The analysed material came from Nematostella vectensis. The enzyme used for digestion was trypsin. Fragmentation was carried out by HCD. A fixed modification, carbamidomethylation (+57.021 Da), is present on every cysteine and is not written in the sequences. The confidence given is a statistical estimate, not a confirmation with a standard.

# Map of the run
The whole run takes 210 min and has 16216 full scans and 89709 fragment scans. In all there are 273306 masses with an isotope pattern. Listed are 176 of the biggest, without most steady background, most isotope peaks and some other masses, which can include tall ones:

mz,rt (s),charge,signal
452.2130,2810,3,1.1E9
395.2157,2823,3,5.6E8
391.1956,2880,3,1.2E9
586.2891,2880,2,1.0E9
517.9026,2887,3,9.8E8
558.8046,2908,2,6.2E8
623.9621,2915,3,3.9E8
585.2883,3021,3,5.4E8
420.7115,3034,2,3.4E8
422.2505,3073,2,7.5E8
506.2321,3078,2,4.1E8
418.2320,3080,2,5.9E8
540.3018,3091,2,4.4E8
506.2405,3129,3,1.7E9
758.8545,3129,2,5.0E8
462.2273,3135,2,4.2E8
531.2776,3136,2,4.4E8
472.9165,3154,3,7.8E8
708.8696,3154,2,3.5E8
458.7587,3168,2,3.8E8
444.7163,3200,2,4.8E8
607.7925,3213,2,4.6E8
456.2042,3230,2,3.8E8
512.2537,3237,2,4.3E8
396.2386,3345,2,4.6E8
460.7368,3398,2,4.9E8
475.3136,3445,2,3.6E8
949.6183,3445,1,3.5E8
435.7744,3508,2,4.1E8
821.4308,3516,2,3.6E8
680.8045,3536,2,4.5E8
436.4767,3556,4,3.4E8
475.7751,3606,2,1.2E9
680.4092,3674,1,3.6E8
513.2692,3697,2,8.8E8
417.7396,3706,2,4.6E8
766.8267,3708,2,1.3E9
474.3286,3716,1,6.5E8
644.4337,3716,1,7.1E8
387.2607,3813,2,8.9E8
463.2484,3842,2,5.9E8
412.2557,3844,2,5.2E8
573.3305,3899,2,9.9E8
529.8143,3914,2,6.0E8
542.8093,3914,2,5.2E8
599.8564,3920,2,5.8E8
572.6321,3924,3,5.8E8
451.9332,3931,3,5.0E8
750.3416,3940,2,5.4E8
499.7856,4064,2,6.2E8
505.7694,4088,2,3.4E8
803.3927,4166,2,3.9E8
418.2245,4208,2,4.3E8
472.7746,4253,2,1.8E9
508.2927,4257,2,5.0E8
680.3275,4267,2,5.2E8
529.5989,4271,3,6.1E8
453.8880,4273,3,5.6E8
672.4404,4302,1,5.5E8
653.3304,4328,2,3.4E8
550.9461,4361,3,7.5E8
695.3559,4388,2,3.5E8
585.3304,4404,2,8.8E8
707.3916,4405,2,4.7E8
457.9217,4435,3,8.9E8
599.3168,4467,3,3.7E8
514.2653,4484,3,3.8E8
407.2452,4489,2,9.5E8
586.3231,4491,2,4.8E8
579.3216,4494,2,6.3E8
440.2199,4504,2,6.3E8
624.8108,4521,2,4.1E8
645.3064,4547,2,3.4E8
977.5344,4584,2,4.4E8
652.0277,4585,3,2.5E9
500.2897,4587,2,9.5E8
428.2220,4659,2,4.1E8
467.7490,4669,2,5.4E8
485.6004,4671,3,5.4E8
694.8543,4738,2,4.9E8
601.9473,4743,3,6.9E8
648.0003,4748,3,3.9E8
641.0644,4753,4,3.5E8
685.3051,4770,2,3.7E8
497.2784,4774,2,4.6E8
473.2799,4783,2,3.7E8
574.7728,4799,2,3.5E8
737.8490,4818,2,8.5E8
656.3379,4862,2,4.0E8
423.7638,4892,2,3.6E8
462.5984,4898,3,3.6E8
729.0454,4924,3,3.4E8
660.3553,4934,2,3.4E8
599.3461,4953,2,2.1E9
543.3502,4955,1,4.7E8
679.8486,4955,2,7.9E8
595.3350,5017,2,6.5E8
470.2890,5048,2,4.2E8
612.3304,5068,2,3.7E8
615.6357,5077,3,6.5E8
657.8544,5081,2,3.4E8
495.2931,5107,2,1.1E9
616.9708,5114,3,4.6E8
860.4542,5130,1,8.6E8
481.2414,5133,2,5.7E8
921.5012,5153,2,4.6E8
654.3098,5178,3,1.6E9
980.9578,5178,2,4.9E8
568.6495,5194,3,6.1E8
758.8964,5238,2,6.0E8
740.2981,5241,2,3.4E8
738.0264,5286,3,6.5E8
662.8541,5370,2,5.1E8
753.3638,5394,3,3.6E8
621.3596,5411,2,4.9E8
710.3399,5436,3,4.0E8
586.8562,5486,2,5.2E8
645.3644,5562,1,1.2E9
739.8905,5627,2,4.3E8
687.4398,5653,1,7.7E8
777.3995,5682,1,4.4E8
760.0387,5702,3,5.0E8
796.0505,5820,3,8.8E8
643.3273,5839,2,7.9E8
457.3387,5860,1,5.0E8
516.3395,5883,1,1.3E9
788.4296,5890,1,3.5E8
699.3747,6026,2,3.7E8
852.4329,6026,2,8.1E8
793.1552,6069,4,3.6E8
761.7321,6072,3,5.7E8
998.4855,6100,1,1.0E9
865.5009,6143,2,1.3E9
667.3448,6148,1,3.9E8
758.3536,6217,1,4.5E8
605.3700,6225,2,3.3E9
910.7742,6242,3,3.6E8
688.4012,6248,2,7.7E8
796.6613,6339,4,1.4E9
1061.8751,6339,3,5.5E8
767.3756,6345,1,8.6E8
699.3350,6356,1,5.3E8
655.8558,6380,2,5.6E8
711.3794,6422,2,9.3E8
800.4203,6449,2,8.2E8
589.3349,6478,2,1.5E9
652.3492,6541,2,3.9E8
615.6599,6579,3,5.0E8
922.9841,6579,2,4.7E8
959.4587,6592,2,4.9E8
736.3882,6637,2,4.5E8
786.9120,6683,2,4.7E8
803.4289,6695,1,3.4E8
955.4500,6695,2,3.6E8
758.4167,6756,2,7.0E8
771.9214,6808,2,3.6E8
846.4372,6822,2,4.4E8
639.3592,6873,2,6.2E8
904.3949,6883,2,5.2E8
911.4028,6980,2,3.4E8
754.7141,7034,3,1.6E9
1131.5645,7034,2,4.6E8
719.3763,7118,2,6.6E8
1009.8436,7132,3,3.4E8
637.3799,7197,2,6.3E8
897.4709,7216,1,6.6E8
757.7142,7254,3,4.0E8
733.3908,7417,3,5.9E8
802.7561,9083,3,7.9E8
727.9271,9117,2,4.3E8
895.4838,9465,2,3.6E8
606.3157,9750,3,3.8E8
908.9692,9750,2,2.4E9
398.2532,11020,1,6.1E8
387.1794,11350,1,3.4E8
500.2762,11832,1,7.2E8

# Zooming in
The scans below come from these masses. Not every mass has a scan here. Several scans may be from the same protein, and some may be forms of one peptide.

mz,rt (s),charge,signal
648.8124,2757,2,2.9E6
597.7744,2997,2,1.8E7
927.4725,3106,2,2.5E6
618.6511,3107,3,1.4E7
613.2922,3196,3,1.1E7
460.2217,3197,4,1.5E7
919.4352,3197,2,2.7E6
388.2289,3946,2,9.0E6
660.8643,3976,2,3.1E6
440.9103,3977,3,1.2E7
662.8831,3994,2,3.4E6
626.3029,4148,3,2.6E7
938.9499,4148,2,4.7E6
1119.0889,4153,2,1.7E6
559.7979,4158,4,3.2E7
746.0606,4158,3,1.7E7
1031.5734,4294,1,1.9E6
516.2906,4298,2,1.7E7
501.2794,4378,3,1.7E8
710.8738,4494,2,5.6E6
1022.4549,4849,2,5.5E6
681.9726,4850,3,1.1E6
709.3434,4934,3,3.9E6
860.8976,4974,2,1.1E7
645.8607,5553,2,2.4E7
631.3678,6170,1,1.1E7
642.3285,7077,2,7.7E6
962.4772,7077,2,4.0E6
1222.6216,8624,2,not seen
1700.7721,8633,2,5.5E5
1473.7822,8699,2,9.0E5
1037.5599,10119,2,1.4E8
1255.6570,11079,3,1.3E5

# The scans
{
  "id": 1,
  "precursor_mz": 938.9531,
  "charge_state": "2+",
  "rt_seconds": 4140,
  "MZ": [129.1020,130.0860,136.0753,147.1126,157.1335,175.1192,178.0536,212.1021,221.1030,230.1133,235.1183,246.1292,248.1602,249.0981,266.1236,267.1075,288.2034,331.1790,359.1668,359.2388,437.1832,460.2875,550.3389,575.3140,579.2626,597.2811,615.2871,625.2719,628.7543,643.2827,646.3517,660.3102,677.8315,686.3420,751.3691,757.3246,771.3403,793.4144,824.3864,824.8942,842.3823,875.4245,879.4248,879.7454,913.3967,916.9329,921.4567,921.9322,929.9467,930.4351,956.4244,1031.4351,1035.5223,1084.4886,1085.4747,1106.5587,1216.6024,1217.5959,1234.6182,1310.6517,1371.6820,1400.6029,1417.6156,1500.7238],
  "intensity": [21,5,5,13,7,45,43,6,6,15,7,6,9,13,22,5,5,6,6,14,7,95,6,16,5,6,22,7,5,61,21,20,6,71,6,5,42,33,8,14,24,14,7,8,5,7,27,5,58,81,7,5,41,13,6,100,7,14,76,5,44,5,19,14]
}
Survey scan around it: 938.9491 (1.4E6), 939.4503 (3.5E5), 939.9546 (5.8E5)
Peak assignments: y1 (175.1192), y2 (288.2034), y3 (359.2388), y4 (460.2875), y5 (575.3140), y6 (646.3517), y7 (793.4144), y9 (1035.5223), y10 (1106.5587), y11 (1234.6182), y12 (1371.6820), y12²⁺ (686.3420), y13 (1500.7238), b3 (230.1133), b6 (643.2827), b7 (771.3403), b8 (842.3823), b9 (956.4244), b10 (1084.4886), b13 (1417.6156), y11-H2O (1216.6024), y11-NH3 (1217.5959), y12-NH3²⁺ (677.8315), b3-H2O (212.1021), b4-H2O (359.1668), b6-H2O (625.2719), a6 (615.2871), p-H2O²⁺ (929.9467), p-NH3²⁺ (930.4351), int. EH-H2O (249.0981), int. HQ (266.1236), int. EH (267.1075)
Likeliest peptide: AGTFEHQANQFADTAIR
Estimated confidence: firm, 99%
From: Vinculin (NEMVEDRAFT_v1g245872, A7SKI3)

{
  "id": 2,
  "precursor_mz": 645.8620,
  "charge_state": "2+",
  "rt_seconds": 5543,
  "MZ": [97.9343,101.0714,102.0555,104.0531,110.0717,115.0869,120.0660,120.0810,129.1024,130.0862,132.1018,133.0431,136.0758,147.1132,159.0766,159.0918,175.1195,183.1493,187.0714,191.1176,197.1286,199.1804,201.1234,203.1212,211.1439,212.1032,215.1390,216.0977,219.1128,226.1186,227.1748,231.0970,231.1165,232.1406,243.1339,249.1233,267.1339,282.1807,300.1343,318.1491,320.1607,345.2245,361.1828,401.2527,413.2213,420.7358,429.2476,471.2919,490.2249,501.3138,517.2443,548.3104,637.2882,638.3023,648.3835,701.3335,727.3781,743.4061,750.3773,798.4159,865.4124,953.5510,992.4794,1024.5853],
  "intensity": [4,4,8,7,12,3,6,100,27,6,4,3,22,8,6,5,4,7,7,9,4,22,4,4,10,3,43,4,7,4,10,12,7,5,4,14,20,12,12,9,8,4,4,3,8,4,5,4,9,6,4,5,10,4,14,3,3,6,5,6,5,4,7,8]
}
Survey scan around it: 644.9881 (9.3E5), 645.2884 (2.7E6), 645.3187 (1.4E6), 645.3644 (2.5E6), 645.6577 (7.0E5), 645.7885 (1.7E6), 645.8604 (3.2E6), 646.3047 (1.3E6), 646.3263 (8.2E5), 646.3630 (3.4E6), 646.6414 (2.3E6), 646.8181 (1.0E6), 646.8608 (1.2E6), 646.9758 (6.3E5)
Peak assignments: y1 (120.0660), y2 (267.1339), y5 (548.3104), b2 (227.1748), b6 (743.4061), b7²⁺ (420.7358), b8 (953.5510), b9 (1024.5853), y1-H2O (102.0555), y2-H2O (249.1233), y3-H2O (320.1607), a2 (199.1804), int. PLA (282.1807), int. MPLA (413.2213), int. PLAF (429.2476), int. KQEM (517.2443), imm(Q) (101.0714), imm(M) (104.0531), imm(F) (120.0810)
Likeliest peptide: ILKQEMPLAFT
Estimated confidence: firm, 99%
From: Vinculin (NEMVEDRAFT_v1g245872, A7SKI3)

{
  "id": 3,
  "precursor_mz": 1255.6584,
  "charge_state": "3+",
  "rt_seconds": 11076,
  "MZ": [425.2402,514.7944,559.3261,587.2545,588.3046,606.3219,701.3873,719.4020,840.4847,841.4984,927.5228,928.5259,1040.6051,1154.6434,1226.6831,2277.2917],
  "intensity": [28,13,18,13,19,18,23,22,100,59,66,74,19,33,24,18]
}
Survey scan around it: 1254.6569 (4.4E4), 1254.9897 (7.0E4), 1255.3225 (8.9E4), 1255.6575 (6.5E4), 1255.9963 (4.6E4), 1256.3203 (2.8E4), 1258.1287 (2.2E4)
Peak assignments: y5 (559.3261), y8 (840.4847), y9 (927.5228), y10 (1040.6051), y11 (1154.6434), b5 (606.3219), b6 (719.4020), b4-H2O (425.2402), b5-H2O (588.3046), b6-H2O (701.3873), y9 M+1 (928.5259)
Likeliest peptide: SLLEYLPVGEMVEEMQDLLTFVANLSPAIQNVAK selected as M+3
Estimated confidence: tentative, 60%
From: Vinculin (NEMVEDRAFT_v1g245872, A7SKI3), if the peptide is right

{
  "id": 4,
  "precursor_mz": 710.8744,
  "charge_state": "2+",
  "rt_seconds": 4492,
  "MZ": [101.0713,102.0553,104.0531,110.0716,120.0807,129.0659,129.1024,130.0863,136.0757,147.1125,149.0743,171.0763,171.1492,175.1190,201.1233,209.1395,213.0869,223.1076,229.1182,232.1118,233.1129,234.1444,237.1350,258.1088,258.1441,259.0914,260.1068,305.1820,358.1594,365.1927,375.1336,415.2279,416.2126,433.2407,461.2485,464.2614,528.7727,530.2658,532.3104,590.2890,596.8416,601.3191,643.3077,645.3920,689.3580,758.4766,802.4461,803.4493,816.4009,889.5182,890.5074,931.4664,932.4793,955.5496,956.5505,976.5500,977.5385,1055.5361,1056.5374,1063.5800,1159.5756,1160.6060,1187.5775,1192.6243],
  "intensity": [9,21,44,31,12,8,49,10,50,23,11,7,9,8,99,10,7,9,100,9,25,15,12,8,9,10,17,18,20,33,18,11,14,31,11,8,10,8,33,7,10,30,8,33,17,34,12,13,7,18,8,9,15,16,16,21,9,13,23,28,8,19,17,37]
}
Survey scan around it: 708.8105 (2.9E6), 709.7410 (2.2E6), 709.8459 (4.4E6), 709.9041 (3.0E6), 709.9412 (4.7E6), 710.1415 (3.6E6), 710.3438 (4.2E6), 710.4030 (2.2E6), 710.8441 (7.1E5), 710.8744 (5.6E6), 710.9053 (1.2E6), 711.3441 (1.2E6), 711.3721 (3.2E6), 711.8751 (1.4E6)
Peak assignments: y1 (147.1125), y2 (234.1444), y3 (305.1820), y4 (433.2407), y5 (532.3104), y6 (645.3920), y7 (758.4766), y8 (889.5182), y9 (976.5500), y10 (1063.5800), y11 (1192.6243), b2 (229.1182), b3 (358.1594), y1-H2O (129.1024), y1-NH3 (130.0863), y4-H2O (415.2279), y4-NH3 (416.2126), a2 (201.1233), int. EE (259.0914), imm(Q) (101.0713), imm(E) (102.0553), imm(M) (104.0531)
Likeliest peptide: VEESSMLLVQASK
Estimated confidence: firm, 99%
From: Vinculin (NEMVEDRAFT_v1g245872, A7SKI3)

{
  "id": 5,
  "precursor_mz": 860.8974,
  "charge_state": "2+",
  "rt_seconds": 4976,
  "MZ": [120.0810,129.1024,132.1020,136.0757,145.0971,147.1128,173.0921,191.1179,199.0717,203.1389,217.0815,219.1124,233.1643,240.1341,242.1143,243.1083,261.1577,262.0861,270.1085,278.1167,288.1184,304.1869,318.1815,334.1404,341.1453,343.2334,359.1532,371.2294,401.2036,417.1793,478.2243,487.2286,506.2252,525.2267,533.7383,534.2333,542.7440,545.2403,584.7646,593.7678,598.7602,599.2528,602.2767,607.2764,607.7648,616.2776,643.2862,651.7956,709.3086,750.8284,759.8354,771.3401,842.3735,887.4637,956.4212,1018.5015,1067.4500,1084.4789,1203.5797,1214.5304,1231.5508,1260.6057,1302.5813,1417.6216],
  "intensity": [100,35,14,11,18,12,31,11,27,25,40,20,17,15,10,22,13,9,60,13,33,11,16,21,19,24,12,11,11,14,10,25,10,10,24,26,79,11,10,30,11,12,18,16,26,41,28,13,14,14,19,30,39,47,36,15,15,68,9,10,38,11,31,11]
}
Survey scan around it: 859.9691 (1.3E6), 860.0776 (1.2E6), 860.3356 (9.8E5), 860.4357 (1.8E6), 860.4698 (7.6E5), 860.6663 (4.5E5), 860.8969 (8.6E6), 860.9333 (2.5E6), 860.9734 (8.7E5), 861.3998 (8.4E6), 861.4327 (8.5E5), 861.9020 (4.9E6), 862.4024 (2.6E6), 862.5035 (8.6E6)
Against scan 1, this peptide measures about 156.11 Da lighter. Recurring here: scan 1's b6, b7, b8, b9, b10 and b13.
Peak assignments: y1 (132.1020), y2 (203.1389), y3 (304.1869), b5 (506.2252), b6 (643.2862), b7 (771.3401), b8 (842.3735), b9 (956.4212), b10 (1084.4789), b10²⁺ (542.7440), b11 (1231.5508), b11²⁺ (616.2776), b12 (1302.5813), b12²⁺ (651.7956), b13 (1417.6216), b13²⁺ (709.3086), b14²⁺ (759.8354), y4-H2O (401.2036), b10-NH3 (1067.4500), b10-H2O²⁺ (533.7383), b10-NH3²⁺ (534.2333), b11-NH3 (1214.5304), b11-H2O²⁺ (607.2764), b11-NH3²⁺ (607.7648), b14-H2O²⁺ (750.8284), int. TA-CO (145.0971), int. TA (173.0921), int. FA-CO (191.1179), int. DT-H2O (199.0717), int. DT (217.0815), int. FA (219.1124), int. NQ (243.1083), int. ADT-H2O (270.1085), int. ADT (288.1184), int. FAD (334.1404), int. ADTA (359.1532), imm(F) (120.0810)
Likeliest peptide: AGTFEHQANQFADTAI
Estimated confidence: firm, 98%
From: Vinculin (NEMVEDRAFT_v1g245872, A7SKI3)

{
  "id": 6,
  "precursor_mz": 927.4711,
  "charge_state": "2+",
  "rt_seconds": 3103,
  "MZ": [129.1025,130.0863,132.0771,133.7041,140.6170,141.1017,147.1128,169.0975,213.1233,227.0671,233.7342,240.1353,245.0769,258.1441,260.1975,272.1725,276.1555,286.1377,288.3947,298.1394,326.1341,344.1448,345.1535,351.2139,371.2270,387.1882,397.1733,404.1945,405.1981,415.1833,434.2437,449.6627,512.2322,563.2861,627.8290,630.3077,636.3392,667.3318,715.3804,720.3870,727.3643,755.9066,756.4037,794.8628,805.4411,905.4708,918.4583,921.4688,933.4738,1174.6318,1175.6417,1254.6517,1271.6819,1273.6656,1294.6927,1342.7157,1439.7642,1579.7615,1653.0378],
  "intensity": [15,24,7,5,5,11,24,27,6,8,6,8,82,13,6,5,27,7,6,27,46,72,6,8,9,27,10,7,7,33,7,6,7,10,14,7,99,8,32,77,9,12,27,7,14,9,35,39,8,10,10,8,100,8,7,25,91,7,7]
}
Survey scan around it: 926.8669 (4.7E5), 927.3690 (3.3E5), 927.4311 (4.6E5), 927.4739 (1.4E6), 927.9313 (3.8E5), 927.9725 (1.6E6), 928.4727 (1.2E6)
Peak assignments: y1 (147.1128), y2 (276.1555), y3 (405.1981), y5 (630.3077), y6 (727.3643), y8 (921.4688), y10 (1174.6318), y11 (1271.6819), y11²⁺ (636.3392), y12 (1342.7157), y13 (1439.7642), y13²⁺ (720.3870), y14²⁺ (755.9066), y15²⁺ (805.4411), b2 (245.0769), b3 (344.1448), b4 (415.1833), b5 (512.2322), b9 (933.4738), y1-H2O (129.1025), y1-NH3 (130.0863), y2-H2O (258.1441), y3-H2O (387.1882), y11-NH3 (1254.6517), y11-NH3²⁺ (627.8290), b2-H2O (227.0671), b3-H2O (326.1341), b4-H2O (397.1733), p-H2O²⁺ (918.4583), int. AP-CO (141.1017), int. AP (169.0975), int. APA (240.1353), int. DVA (286.1377), int. PPR (351.2139), y10 M+1 (1175.6417)
Likeliest peptide: EDVAPAPPRPPPPQEEK
Estimated confidence: firm, 99%
From: Vinculin (NEMVEDRAFT_v1g245872, A7SKI3)

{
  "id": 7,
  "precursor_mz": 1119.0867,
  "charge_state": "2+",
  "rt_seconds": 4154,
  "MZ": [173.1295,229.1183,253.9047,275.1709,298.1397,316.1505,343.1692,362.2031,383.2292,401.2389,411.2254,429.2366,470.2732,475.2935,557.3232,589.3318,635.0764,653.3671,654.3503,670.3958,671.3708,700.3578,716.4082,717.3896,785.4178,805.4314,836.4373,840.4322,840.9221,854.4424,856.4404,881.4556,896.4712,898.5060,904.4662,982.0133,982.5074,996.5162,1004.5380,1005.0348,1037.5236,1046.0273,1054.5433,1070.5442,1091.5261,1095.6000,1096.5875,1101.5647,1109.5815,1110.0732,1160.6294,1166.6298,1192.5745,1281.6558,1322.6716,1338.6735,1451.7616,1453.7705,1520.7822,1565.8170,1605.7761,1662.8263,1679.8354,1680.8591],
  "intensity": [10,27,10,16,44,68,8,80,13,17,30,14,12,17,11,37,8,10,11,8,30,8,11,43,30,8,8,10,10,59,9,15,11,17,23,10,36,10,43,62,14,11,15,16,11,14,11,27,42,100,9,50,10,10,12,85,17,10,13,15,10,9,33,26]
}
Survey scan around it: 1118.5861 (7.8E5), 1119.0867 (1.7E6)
Peak assignments: y3 (275.1709), y4 (362.2031), y5 (475.2935), y6 (589.3318), y7 (717.3896), y8 (854.4424), y9 (982.5074), y10 (1095.6000), y11 (1166.6298), y12 (1281.6558), y13 (1338.6735), y14 (1451.7616), y15 (1565.8170), y16 (1679.8354), y16²⁺ (840.4322), y17²⁺ (904.4662), y19²⁺ (1004.5380), b2 (229.1183), b3 (316.1505), b4 (429.2366), b5 (557.3232), b6 (671.3708), b7 (785.4178), b8 (898.5060), b10 (1070.5442), b16²⁺ (881.4556), y7-NH3 (700.3578), y8-H2O (836.4373), y16-NH3 (1662.8263), b3-H2O (298.1397), b4-H2O (411.2254), b6-H2O (653.3671), b6-NH3 (654.3503), a4 (401.2389), p-H2O²⁺ (1109.5815), p-NH3²⁺ (1110.0732), int. LKNN (470.2732), y19²⁺ M+1 (1005.0348)
Likeliest peptide: LDSLKNNIGDALQHQNISGAK selected as M+1
Estimated confidence: firm, 99%
From: Vinculin (NEMVEDRAFT_v1g245872, A7SKI3)

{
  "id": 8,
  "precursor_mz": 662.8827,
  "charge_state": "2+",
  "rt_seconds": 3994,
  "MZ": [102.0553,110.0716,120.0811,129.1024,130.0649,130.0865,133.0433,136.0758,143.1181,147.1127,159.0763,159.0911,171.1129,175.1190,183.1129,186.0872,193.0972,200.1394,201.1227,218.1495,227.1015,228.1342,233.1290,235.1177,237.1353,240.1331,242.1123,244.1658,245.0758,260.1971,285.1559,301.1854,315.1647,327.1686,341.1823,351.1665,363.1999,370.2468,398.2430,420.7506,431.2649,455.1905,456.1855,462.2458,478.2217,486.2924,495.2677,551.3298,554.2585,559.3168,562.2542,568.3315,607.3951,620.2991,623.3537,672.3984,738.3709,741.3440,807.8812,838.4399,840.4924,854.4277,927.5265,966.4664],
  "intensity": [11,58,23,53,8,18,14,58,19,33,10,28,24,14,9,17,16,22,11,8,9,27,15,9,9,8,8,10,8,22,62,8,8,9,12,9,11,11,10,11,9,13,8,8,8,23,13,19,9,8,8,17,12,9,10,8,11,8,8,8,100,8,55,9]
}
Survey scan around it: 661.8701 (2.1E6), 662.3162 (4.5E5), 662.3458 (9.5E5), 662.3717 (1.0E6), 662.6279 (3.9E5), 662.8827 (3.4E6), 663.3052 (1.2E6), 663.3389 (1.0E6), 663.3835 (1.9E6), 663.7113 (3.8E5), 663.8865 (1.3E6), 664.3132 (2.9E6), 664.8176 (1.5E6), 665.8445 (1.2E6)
Peak assignments: y1 (147.1127), y2 (218.1495), y4 (431.2649), y5 (559.3168), y6 (672.3984), y8 (840.4924), y8²⁺ (420.7506), y9 (927.5265), b2 (171.1129), b3 (285.1559), b4 (398.2430), y1-H2O (129.1024), y1-NH3 (130.0865), y2-H2O (200.1394), y2-NH3 (201.1227), a2 (143.1181), a4 (370.2468), int. NLS (315.1647), int. PAIQNV (623.3537)
Likeliest peptide: VANLSPAIQNVAK
Estimated confidence: firm, 99%
From: Vinculin (NEMVEDRAFT_v1g245872, A7SKI3)

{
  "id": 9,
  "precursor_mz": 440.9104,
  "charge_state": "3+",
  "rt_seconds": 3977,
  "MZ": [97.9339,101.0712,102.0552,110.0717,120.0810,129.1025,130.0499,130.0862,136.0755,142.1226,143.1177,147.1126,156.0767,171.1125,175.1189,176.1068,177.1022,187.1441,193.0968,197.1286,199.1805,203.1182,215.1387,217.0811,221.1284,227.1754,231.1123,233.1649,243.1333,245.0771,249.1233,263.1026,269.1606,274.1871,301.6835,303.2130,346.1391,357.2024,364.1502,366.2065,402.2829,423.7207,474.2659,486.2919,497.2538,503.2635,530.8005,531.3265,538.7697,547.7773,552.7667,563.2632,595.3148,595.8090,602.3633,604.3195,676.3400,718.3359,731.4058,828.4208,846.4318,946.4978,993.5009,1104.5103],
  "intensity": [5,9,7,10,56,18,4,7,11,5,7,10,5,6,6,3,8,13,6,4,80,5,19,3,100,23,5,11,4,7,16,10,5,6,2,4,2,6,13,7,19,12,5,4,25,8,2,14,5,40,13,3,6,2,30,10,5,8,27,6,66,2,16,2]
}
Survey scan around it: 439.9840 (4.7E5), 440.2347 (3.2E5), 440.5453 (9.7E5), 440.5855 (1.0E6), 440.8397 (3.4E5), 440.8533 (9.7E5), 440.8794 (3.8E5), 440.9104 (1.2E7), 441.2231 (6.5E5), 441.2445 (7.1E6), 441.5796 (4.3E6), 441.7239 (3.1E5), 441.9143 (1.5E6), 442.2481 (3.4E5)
Peak assignments: y1 (147.1126), y2 (303.2130), y3 (402.2829), y4 (531.3265), y5 (602.3633), y5²⁺ (301.6835), y6 (731.4058), y6²⁺ (366.2065), y7 (846.4318), y7²⁺ (423.7207), y8 (993.5009), y8²⁺ (497.2538), y9²⁺ (547.7773), y10²⁺ (604.3195), b2 (227.1754), y1-H2O (129.1025), y1-NH3 (130.0862), y6-H2O²⁺ (357.2024), y7-H2O (828.4208), y9-H2O²⁺ (538.7697), y10-H2O²⁺ (595.3148), y10-NH3²⁺ (595.8090), a2 (199.1805), int. LT-CO (187.1441), int. LT-H2O (197.1286), int. LT (215.1387), int. DE-CO (217.0811), int. TF-CO (221.1284), int. TF-H2O (231.1123), int. DE (245.0771), int. TF (249.1233), int. FD (263.1026), int. TFD-H2O (346.1391), int. TFD (364.1502), imm(E) (102.0552), imm(F) (120.0810)
Likeliest peptide: LLTFDEAEVRK
Estimated confidence: firm, 99%
From: Vinculin (NEMVEDRAFT_v1g245872, A7SKI3)

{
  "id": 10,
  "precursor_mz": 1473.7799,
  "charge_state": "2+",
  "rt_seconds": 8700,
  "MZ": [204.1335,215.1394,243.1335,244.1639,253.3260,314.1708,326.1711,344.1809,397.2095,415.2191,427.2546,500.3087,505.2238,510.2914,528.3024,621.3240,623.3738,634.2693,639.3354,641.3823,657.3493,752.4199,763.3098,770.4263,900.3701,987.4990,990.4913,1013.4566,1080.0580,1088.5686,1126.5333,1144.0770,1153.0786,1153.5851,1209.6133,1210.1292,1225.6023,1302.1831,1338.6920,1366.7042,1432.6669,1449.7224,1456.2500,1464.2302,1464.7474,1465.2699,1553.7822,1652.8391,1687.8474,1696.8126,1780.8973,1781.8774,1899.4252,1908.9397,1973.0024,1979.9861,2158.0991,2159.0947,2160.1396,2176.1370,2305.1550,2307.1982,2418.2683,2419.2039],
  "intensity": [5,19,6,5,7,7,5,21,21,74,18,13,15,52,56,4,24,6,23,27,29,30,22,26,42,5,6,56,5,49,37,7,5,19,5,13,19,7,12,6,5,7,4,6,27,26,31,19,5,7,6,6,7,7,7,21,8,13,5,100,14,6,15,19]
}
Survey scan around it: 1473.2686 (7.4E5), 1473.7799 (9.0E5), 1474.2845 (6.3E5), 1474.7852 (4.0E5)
Peak assignments: y2 (204.1335), y5 (505.2238), y6 (634.2693), y7 (763.3098), y8 (900.3701), y9 (1013.4566), y10 (1126.5333), y11 (1225.6023), y12 (1338.6920), y14 (1553.7822), y15 (1652.8391), y16 (1780.8973), y17 (1908.9397), y18 (1979.9861), y18²⁺ (990.4913), y20 (2176.1370), y20²⁺ (1088.5686), y21 (2305.1550), y21²⁺ (1153.0786), y22 (2418.2683), y22²⁺ (1209.6133), b2 (215.1394), b3 (344.1809), b4 (415.2191), b5 (528.3024), b6 (641.3823), b7 (770.4263), y13-NH3 (1449.7224), y20-H2O (2158.0991), y20-NH3 (2159.0947), y20-NH3²⁺ (1080.0580), y21-H2O²⁺ (1144.0770), b3-H2O (326.1711), b4-H2O (397.2095), b5-H2O (510.2914), b6-H2O (623.3738), b7-H2O (752.4199), a5 (500.3087), p-NH3²⁺ (1464.7474), int. IE (243.1335), int. IEA (314.1708), int. IEAI (427.2546), y21²⁺ M+1 (1153.5851)
Likeliest peptide: TIEAILEPVAQQVSQLVILHEEGEDGK selected as M+1
Estimated confidence: firm, 99%
From: Vinculin (NEMVEDRAFT_v1g245872, A7SKI3)

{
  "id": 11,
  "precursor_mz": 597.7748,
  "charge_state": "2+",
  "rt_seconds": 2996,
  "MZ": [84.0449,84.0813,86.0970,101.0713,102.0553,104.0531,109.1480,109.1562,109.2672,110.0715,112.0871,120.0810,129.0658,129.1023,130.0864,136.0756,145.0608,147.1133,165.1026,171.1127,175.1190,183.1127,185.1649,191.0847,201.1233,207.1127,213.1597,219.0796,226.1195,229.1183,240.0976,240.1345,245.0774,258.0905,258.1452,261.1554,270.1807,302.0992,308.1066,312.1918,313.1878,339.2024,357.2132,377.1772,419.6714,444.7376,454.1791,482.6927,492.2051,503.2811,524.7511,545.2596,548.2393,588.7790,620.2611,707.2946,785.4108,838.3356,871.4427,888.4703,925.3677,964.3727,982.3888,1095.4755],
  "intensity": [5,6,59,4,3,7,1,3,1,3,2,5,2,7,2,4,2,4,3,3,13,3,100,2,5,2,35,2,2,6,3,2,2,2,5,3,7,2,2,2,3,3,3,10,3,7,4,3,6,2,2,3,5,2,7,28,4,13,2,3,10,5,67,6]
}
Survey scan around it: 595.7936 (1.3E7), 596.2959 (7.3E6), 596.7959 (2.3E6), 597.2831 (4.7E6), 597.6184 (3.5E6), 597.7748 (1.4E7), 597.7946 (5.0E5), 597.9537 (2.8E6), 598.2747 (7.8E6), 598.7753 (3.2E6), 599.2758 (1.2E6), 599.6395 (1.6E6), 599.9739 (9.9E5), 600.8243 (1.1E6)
Peak assignments: y1 (175.1190), y3 (377.1772), y4 (492.2051), y5 (620.2611), y6 (707.2946), y7 (838.3356), y7²⁺ (419.6714), y8 (925.3677), y9 (982.3888), y10 (1095.4755), y10²⁺ (548.2393), b2 (213.1597), b3 (270.1807), b4 (357.2132), y8-H2O²⁺ (454.1791), y9-H2O (964.3727), y9-H2O²⁺ (482.6927), b4-H2O (339.2024), a2 (185.1649), int. GS (145.0608), int. LG (171.1127), int. SM-CO (191.0847), int. SM (219.0796), int. LGS-H2O (240.1345), int. LGS (258.1452), imm(Q-NH3) (84.0449), imm(L/I) (86.0970), imm(Q) (101.0713), imm(M) (104.0531), imm(R-NH3) (112.0871)
Likeliest peptide: VLGSMSQDSDR
Estimated confidence: firm, 99%
From: Vinculin (NEMVEDRAFT_v1g245872, A7SKI3)

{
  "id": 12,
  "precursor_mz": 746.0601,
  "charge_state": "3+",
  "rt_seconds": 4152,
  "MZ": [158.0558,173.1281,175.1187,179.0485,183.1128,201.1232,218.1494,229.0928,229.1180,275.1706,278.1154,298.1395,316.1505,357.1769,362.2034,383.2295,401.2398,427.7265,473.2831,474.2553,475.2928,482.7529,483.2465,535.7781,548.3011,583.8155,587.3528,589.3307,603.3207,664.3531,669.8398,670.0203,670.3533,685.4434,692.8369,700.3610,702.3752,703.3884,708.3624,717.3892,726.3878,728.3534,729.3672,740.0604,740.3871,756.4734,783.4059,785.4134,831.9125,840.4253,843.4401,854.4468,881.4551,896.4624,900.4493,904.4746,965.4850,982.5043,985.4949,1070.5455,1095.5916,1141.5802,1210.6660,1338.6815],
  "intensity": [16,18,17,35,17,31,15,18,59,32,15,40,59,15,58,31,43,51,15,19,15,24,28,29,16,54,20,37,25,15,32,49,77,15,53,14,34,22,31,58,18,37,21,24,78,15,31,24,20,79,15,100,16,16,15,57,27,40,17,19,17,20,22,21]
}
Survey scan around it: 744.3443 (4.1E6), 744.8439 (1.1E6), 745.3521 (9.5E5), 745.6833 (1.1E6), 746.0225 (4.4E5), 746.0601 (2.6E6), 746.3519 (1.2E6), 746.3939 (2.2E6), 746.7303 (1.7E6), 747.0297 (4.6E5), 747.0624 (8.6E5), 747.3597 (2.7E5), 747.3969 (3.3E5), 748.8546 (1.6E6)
Peak assignments: y2 (218.1494), y3 (275.1706), y4 (362.2034), y5 (475.2928), y6 (589.3307), y7 (717.3892), y8 (854.4468), y8²⁺ (427.7265), y9 (982.5043), y10 (1095.5916), y10²⁺ (548.3011), y11²⁺ (583.8155), y13 (1338.6815), y13²⁺ (669.8398), y14²⁺ (726.3878), y15²⁺ (783.4059), y16²⁺ (840.4253), y17²⁺ (904.4746), y19³⁺ (670.0203), y20³⁺ (708.3624), b2 (229.1180), b3 (316.1505), b7 (785.4134), b10 (1070.5455), b10²⁺ (535.7781), b11 (1141.5802), b16²⁺ (881.4551), y7-NH3 (700.3610), y9-NH3 (965.4850), y9-H2O²⁺ (482.7529), y9-NH3²⁺ (483.2465), y16-NH3²⁺ (831.9125), b3-H2O (298.1395), a2 (201.1232), p-H2O³⁺ (740.0604), p-NH3³⁺ (740.3871), int. NN (229.0928), int. IGDA (357.1769), y19³⁺ M+1 (670.3533)
Likeliest peptide: LDSLKNNIGDALQHQNISGAK
Estimated confidence: firm, 99%
From: Vinculin (NEMVEDRAFT_v1g245872, A7SKI3)

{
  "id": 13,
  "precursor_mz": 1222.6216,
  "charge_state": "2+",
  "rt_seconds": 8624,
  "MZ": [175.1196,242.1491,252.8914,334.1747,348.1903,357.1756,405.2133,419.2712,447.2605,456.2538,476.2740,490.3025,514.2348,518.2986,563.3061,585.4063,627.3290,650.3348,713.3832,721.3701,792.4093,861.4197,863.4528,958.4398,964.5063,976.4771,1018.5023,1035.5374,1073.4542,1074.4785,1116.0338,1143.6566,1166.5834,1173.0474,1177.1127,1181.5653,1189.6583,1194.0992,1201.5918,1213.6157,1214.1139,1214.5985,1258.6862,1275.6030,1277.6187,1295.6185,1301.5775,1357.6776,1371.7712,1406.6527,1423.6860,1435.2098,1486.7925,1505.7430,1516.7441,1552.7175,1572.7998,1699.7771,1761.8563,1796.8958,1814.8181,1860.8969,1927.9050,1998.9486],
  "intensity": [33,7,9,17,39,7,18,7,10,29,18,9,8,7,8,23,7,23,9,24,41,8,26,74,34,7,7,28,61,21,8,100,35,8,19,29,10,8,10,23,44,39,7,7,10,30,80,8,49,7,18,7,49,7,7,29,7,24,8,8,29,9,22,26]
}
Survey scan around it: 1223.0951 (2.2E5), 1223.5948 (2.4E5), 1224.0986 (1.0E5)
Peak assignments: y1 (175.1196), y5 (585.4063), y10 (1143.6566), y11 (1258.6862), y12 (1371.7712), y13 (1486.7925), y15 (1761.8563), y16 (1860.8969), b4 (456.2538), b8 (958.4398), b9 (1073.4542), b11 (1301.5775), y14-H2O²⁺ (792.4093), p-H2O²⁺ (1213.6157), p-NH3²⁺ (1214.1139), int. QL (242.1491), int. VEQ (357.1756)
Likeliest peptide: ARVEQVCDDLDQLMGELALLR
Estimated confidence: good, 90%
From: Vinculin (NEMVEDRAFT_v1g245872, A7SKI3)

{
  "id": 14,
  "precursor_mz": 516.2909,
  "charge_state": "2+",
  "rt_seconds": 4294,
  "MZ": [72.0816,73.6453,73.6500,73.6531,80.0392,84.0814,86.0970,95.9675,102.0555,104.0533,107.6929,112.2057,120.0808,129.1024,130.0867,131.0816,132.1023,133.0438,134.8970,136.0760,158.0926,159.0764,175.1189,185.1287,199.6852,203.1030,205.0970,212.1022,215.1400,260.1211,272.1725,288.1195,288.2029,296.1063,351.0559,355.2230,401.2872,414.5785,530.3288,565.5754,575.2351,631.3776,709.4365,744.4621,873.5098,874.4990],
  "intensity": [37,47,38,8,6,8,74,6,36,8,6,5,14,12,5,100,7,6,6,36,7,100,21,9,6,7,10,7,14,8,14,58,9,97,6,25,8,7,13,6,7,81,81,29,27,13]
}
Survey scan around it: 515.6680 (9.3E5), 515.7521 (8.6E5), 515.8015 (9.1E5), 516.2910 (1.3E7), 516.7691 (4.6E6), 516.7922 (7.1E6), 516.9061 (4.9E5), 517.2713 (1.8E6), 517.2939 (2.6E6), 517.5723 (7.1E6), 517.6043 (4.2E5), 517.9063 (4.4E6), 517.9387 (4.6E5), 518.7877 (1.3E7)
Peak assignments: y1 (175.1189), y2 (288.2029), y3 (401.2872), y4 (530.3288), y5 (631.3776), y6 (744.4621), y7 (873.5098), b2 (159.0764), b3 (288.1195), y1-NH3 (158.0926), a2 (131.0816), a3 (260.1211), int. IT (215.1400), imm(L/I) (86.0970), imm(E) (102.0555)
Likeliest peptide: SAEITEIIR
Estimated confidence: firm, 99%
From: Vinculin (NEMVEDRAFT_v1g245872, A7SKI3)

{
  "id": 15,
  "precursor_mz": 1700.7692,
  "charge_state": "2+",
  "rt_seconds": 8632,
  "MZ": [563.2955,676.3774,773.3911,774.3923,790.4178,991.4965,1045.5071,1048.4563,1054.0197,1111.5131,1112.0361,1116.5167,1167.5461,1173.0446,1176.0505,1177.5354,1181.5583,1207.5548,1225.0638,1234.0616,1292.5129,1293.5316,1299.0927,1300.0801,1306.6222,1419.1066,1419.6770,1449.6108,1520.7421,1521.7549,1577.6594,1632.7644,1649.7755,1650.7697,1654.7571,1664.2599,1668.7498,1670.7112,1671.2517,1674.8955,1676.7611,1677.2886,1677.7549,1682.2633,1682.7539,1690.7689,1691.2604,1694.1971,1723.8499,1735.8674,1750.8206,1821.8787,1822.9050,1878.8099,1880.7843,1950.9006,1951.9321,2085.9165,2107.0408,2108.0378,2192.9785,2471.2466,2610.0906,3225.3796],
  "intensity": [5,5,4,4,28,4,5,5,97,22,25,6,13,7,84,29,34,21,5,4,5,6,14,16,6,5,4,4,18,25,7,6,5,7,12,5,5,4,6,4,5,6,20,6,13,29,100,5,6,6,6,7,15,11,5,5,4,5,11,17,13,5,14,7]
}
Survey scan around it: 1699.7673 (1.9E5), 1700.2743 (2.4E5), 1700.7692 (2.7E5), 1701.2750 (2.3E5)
Peak assignments: y5 (563.2955), y6 (676.3774), y7 (790.4178), y11 (1207.5548), y12 (1306.6222), y14 (1520.7421), y15 (1649.7755), y16 (1750.8206), y17 (1821.8787), y18 (1950.9006), y19 (2107.0408), y19²⁺ (1054.0197), y20²⁺ (1111.5131), y21²⁺ (1176.0505), y23²⁺ (1299.0927), y30²⁺ (1664.2599), b10 (1048.4563), b12 (1292.5129), b14 (1577.6594), b17 (1878.8099), y7-NH3 (773.3911), y15-NH3 (1632.7644), y19-NH3²⁺ (1045.5071), y21-NH3²⁺ (1167.5461), y22-NH3²⁺ (1225.0638), y25-NH3²⁺ (1419.1066), p-H2O²⁺ (1690.7689), p-NH3²⁺ (1691.2604), y7-NH3 M+1 (774.3923), y14 M+1 (1521.7549), y15 M+1 (1650.7697), y19 M+1 (2108.0378)
Likeliest peptide: ATMIGAQEMDEDREATETLVGCAENLMSAVR selected as M+2
Estimated confidence: good, 95%
From: Vinculin (NEMVEDRAFT_v1g245872, A7SKI3)

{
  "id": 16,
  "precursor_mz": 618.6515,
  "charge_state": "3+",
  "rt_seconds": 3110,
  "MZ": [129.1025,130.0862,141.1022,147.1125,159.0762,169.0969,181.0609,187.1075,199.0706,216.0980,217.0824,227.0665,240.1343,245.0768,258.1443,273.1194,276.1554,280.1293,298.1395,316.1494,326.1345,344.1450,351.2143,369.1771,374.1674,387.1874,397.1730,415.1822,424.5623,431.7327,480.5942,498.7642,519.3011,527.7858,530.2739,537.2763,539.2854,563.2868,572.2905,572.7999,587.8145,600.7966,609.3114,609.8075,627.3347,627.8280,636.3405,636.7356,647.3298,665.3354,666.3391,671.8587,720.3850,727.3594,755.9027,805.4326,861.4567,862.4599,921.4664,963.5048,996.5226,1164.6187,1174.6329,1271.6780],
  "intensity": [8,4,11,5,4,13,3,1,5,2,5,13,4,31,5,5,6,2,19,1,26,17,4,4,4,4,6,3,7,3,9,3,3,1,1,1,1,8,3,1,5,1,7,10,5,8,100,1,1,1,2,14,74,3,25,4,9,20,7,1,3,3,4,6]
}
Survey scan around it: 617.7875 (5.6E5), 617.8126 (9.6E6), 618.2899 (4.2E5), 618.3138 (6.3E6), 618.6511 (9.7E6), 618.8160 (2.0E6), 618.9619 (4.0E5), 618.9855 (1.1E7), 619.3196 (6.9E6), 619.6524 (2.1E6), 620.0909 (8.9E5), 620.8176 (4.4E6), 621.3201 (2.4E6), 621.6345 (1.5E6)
Same neutral mass as scan 6, in a different charge state and at about the same time. Recurring here: that scan's y2, y6, y8, y11, y11²⁺, y13²⁺, y14²⁺ and y15²⁺.
Peak assignments: y1 (147.1125), y2 (276.1554), y6 (727.3594), y8 (921.4664), y9²⁺ (539.2854), y10²⁺ (587.8145), y11 (1271.6780), y11²⁺ (636.3405), y12²⁺ (671.8587), y13²⁺ (720.3850), y14²⁺ (755.9027), y15²⁺ (805.4326), b2 (245.0768), b3 (344.1450), b4 (415.1822), y1-H2O (129.1025), y1-NH3 (130.0862), y2-H2O (258.1443), y3-H2O (387.1874), y11-H2O²⁺ (627.3347), y11-NH3²⁺ (627.8280), b2-H2O (227.0665), b3-H2O (326.1345), b4-H2O (397.1730), a2 (217.0824), a3 (316.1494), int. AP-CO (141.1022), int. AP (169.0969), int. APA (240.1343), int. PPR (351.2143), int. PAPPR (519.3011)
Likeliest peptide: EDVAPAPPRPPPPQEEK
Estimated confidence: firm, 99%
From: Vinculin (NEMVEDRAFT_v1g245872, A7SKI3)

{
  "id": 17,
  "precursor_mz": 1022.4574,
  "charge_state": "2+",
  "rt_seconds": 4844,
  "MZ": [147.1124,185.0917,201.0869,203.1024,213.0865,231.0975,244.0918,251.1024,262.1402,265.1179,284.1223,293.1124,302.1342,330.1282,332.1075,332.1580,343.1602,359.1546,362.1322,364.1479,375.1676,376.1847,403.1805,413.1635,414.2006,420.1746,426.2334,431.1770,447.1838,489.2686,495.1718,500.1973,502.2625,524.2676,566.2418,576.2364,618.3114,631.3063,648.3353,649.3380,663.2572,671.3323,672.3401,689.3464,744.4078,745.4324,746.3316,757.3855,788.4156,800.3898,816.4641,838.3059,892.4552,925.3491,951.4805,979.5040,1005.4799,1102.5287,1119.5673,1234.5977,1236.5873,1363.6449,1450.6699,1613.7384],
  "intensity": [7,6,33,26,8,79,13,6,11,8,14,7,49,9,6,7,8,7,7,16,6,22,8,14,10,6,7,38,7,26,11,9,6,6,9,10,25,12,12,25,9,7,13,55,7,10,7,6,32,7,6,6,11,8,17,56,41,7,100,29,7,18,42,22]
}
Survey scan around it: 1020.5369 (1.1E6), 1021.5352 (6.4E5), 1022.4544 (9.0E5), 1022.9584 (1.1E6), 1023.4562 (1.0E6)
Peak assignments: y1 (147.1124), y2 (262.1402), y3 (376.1847), y4 (489.2686), y5 (618.3114), y6 (689.3464), y7 (788.4156), y8 (951.4805), y10 (1119.5673), y11 (1234.5977), y12 (1363.6449), y13 (1450.6699), y14 (1613.7384), b2 (231.0975), b3 (302.1342), b4 (431.1770), b8 (925.3491), y3-NH3 (359.1546), y6-H2O (671.3323), y9-NH3 (1005.4799), b2-H2O (213.0865), b3-H2O (284.1223), b4-H2O (413.1635), b5-H2O (576.2364), b6-H2O (663.2572), a2 (203.1024), a4 (403.1805), int. EA (201.0869), int. YS (251.1024), int. EY-CO (265.1179), int. EY (293.1124), int. EAE (330.1282), int. SED (332.1075), int. LND (343.1602), int. AEY (364.1479), int. YSED (495.1718), int. PAYVAE (631.3063)
Likeliest peptide: TEAEYSEDPAYVAELNDK
Estimated confidence: firm, 99%
From: Vinculin (NEMVEDRAFT_v1g245872, A7SKI3)

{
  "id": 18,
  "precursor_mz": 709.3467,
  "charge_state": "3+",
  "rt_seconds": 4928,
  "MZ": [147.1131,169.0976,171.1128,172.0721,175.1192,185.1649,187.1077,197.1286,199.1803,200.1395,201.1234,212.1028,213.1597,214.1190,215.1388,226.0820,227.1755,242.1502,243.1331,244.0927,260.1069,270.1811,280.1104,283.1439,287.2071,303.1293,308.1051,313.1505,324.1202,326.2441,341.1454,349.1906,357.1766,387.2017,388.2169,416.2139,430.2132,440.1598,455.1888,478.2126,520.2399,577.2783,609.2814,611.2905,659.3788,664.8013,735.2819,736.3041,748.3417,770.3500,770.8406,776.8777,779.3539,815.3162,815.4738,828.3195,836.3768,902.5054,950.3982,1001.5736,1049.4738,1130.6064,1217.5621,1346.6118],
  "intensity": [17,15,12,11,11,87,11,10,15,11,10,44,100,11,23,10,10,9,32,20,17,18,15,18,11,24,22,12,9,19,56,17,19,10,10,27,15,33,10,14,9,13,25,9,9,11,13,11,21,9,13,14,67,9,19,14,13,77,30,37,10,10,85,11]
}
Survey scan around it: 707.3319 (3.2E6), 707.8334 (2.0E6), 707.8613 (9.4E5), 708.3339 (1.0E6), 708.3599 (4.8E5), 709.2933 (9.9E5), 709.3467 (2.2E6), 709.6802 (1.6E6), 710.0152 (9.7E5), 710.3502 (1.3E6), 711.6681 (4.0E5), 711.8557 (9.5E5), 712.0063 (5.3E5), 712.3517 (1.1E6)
Peak assignments: y1 (147.1131), y3 (349.1906), y5 (611.2905), y6 (748.3417), y8 (950.3982), y9 (1049.4738), y11 (1217.5621), y11²⁺ (609.2814), y12 (1346.6118), y14²⁺ (779.3539), y15²⁺ (836.3768), b2 (213.1597), b3 (326.2441), y12-H2O²⁺ (664.8013), y14-H2O²⁺ (770.3500), y14-NH3²⁺ (770.8406), a2 (185.1649), int. ENP (341.1454), int. LEN (357.1766), int. ENPN (455.1888)
Likeliest peptide: VLLENPNEPAVSDHFDAMK
Estimated confidence: firm, 99%
From: Vinculin (NEMVEDRAFT_v1g245872, A7SKI3)

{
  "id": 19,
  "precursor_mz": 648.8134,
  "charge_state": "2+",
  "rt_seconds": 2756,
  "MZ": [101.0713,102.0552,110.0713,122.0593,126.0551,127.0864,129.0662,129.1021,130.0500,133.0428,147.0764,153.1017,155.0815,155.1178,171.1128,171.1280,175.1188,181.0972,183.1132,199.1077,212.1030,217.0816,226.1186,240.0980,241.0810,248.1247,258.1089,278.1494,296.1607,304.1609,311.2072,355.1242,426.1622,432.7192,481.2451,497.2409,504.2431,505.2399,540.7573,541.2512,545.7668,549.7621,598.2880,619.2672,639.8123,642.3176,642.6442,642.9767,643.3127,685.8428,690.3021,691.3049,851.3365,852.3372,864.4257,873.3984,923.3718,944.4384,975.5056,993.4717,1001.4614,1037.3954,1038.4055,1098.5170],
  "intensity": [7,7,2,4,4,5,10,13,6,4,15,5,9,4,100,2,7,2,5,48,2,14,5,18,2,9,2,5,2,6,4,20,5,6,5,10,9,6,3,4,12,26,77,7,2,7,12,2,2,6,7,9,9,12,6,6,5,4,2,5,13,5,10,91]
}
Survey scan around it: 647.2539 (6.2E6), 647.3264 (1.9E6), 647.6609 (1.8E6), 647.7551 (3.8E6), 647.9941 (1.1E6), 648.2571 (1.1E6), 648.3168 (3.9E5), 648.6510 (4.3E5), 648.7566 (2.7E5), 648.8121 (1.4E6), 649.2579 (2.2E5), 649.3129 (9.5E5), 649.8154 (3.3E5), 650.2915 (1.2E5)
Peak assignments: y8 (873.3984), y9 (944.4384), y10 (1001.4614), y11 (1098.5170), y11²⁺ (549.7621), y12²⁺ (598.2880), b2 (199.1077), b3 (296.1607), b6 (481.2451), y2-H2O (217.0816), y11-H2O²⁺ (540.7573), y11-NH3²⁺ (541.2512), b2-H2O (181.0972), b3-H2O (278.1494), a2 (171.1128), p-H2O²⁺ (639.8123), int. PG-CO (127.0864), int. GA (129.0662), int. PG (155.0815), int. PGA (226.1186), int. QE-H2O (240.0980), int. QE (258.1089), imm(Q) (101.0713), imm(E) (102.0552)
Likeliest peptide: TPPGAGRPEAQES
Estimated confidence: firm, 99%
From: Vinculin (NEMVEDRAFT_v1g245872, A7SKI3)

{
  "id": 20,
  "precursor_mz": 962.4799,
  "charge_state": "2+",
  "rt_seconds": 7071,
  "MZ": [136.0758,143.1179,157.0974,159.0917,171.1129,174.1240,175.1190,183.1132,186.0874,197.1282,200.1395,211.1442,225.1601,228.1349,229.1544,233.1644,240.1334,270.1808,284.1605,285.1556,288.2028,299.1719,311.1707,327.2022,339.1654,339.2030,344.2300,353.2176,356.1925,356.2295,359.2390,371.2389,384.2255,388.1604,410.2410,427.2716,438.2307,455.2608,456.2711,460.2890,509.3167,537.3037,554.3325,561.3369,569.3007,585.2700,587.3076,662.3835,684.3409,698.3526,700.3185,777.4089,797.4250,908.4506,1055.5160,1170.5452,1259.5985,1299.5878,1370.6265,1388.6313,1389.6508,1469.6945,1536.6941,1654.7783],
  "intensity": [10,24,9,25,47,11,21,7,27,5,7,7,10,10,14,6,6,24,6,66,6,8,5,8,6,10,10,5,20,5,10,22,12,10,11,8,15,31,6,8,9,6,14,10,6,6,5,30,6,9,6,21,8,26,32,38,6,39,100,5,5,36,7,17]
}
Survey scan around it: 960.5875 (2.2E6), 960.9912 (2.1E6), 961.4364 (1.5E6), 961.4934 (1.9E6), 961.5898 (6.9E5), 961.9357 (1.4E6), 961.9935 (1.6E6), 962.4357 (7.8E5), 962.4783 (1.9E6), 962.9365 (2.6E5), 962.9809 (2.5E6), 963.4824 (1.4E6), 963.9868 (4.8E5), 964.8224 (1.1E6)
Peak assignments: y1 (175.1190), y2 (288.2028), y3 (359.2390), y4 (460.2890), y5 (561.3369), y6 (662.3835), y7 (777.4089), y8 (908.4506), y9 (1055.5160), y10 (1170.5452), y11 (1299.5878), y12 (1370.6265), y13 (1469.6945), y15 (1654.7783), b2 (171.1129), b3 (270.1808), b4 (327.2022), b5 (455.2608), b6 (554.3325), b5-NH3 (438.2307), b6-NH3 (537.3037), a2 (143.1179), int. VG (157.0974), int. GQ (186.0874), int. QV-CO (200.1395), int. QV (228.1349), int. VGQ (285.1556), int. QVA (299.1719), int. GQVA (356.1925), int. VVGQ (384.2255)
Likeliest peptide: AVVGQVAEDFMDTTTALR
Estimated confidence: firm, 99%
From: Vinculin (NEMVEDRAFT_v1g245872, A7SKI3)

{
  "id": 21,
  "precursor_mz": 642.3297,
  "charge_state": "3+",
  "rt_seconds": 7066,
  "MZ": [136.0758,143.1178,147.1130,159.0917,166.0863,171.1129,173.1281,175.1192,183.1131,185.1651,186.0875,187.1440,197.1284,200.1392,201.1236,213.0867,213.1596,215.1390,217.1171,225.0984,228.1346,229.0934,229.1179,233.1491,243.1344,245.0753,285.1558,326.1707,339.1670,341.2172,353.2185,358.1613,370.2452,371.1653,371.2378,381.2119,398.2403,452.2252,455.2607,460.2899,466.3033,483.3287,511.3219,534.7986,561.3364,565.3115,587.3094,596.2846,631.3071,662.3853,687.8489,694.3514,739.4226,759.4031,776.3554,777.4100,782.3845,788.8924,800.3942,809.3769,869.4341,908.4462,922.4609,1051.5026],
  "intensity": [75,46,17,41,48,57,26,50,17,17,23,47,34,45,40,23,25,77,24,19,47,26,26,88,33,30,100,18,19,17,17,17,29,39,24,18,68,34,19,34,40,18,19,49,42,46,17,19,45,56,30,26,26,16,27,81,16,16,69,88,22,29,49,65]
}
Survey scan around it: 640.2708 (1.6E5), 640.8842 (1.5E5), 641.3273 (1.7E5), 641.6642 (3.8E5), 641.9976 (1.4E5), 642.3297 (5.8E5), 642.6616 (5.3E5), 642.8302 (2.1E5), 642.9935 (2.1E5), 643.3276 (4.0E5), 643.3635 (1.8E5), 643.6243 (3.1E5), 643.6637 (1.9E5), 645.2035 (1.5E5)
Peak assignments: y1 (175.1192), y4 (460.2899), y5 (561.3364), y6 (662.3853), y7 (777.4100), y8 (908.4462), b2 (171.1129), b5 (455.2607), b9 (869.4341), y7-H2O (759.4031), a2 (143.1178)
Likeliest peptide: AVVGQVAEDFMDTTTALR selected as M+1
Estimated confidence: good, 90%
From: Vinculin (NEMVEDRAFT_v1g245872, A7SKI3)

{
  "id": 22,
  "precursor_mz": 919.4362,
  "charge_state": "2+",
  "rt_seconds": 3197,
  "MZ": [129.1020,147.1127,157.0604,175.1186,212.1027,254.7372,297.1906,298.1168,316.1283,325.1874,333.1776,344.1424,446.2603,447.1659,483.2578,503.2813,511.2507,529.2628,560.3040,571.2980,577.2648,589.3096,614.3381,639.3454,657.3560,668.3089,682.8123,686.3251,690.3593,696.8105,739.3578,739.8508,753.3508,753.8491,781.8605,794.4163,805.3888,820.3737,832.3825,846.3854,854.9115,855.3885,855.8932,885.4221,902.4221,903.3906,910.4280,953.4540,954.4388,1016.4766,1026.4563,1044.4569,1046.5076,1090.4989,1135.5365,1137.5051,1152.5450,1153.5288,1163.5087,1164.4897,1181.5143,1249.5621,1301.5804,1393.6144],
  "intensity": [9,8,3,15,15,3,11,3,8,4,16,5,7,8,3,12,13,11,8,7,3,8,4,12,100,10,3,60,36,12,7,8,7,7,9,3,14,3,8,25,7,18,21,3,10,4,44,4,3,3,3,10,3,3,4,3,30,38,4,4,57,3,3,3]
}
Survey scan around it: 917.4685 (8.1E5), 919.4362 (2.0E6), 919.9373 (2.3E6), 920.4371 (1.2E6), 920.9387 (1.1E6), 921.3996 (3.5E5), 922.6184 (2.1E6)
Peak assignments: y1 (147.1127), y3 (333.1776), y4 (446.2603), y5 (503.2813), y6 (560.3040), y7 (657.3560), y8 (794.4163), y9 (954.4388), y11 (1152.5450), y15²⁺ (854.9115), b2 (316.1283), b4 (571.2980), b5 (686.3251), b8 (1044.4569), b9 (1181.5143), b12²⁺ (696.8105), b13²⁺ (753.3508), b14²⁺ (781.8605), b15²⁺ (846.3854), y1-H2O (129.1020), y7-H2O (639.3454), y12-H2O (1249.5621), b2-H2O (298.1168), b9-H2O (1163.5087), b9-NH3 (1164.4897), p-H2O²⁺ (910.4280), int. PGG (212.1027), int. PGGL (325.1874), int. PGGLGE (511.2507), b13²⁺ M+1 (753.8491)
Likeliest peptide: EWVRDPTCHPGGLGEK
Estimated confidence: firm, 99%
From: Vinculin (NEMVEDRAFT_v1g245872, A7SKI3)

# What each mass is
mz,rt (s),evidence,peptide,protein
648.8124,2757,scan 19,TPPGAGRPEAQES,Vinculin (A7SKI3)
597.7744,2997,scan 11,VLGSMSQDSDR,Vinculin (A7SKI3)
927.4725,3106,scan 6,EDVAPAPPRPPPPQEEK,Vinculin (A7SKI3)
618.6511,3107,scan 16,EDVAPAPPRPPPPQEEK,Vinculin (A7SKI3)
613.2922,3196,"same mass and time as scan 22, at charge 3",EWVRDPTCHPGGLGEK,Vinculin (A7SKI3)
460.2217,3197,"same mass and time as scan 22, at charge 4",EWVRDPTCHPGGLGEK,Vinculin (A7SKI3)
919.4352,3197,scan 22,EWVRDPTCHPGGLGEK,Vinculin (A7SKI3)
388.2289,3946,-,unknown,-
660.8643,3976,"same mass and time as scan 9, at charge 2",LLTFDEAEVRK,Vinculin (A7SKI3)
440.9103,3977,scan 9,LLTFDEAEVRK,Vinculin (A7SKI3)
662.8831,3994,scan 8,VANLSPAIQNVAK,Vinculin (A7SKI3)
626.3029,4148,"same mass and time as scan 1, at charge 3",AGTFEHQANQFADTAIR,Vinculin (A7SKI3)
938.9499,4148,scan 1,AGTFEHQANQFADTAIR,Vinculin (A7SKI3)
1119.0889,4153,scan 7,LDSLKNNIGDALQHQNISGAK selected as M+1,Vinculin (A7SKI3)
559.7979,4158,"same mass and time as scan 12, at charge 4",LDSLKNNIGDALQHQNISGAK,Vinculin (A7SKI3)
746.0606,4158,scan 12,LDSLKNNIGDALQHQNISGAK,Vinculin (A7SKI3)
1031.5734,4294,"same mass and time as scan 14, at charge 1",SAEITEIIR,Vinculin (A7SKI3)
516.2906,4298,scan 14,SAEITEIIR,Vinculin (A7SKI3)
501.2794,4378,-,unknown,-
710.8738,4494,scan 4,VEESSMLLVQASK,Vinculin (A7SKI3)
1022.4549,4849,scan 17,TEAEYSEDPAYVAELNDK,Vinculin (A7SKI3)
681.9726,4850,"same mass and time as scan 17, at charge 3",TEAEYSEDPAYVAELNDK,Vinculin (A7SKI3)
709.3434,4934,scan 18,VLLENPNEPAVSDHFDAMK,Vinculin (A7SKI3)
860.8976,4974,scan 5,AGTFEHQANQFADTAI,Vinculin (A7SKI3)
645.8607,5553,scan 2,ILKQEMPLAFT,Vinculin (A7SKI3)
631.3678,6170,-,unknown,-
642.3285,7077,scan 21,AVVGQVAEDFMDTTTALR selected as M+1,Vinculin (A7SKI3)
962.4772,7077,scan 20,AVVGQVAEDFMDTTTALR,Vinculin (A7SKI3)
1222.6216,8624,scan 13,ARVEQVCDDLDQLMGELALLR,Vinculin (A7SKI3)
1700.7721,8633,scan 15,ATMIGAQEMDEDREATETLVGCAENLMSAVR selected as M+2,Vinculin (A7SKI3)
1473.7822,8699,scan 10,TIEAILEPVAQQVSQLVILHEEGEDGK selected as M+1,Vinculin (A7SKI3)
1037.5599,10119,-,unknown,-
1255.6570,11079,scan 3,SLLEYLPVGEMVEEMQDLLTFVANLSPAIQNVAK selected as M+3 (uncertain),"Vinculin (A7SKI3), if the peptide is right"

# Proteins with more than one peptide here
- Scans 1, 2, 4, 5, 6, 7, 8, 9, 10, 11, 12, 13, 14, 15, 16, 17, 18, 19, 20, 21 and 22: 18 peptides of Vinculin (NEMVEDRAFT_v1g245872, A7SKI3). These scans cover residues 8-34, 68-78, 80-92, 122-132, 160-172, 214-226, 235-243, 278-293, 304-335, 356-376, 479-496, 519-535, 571-589, 659-676, 744-760 and 843-873 of its 901 residues. Scan 3 may belong here too.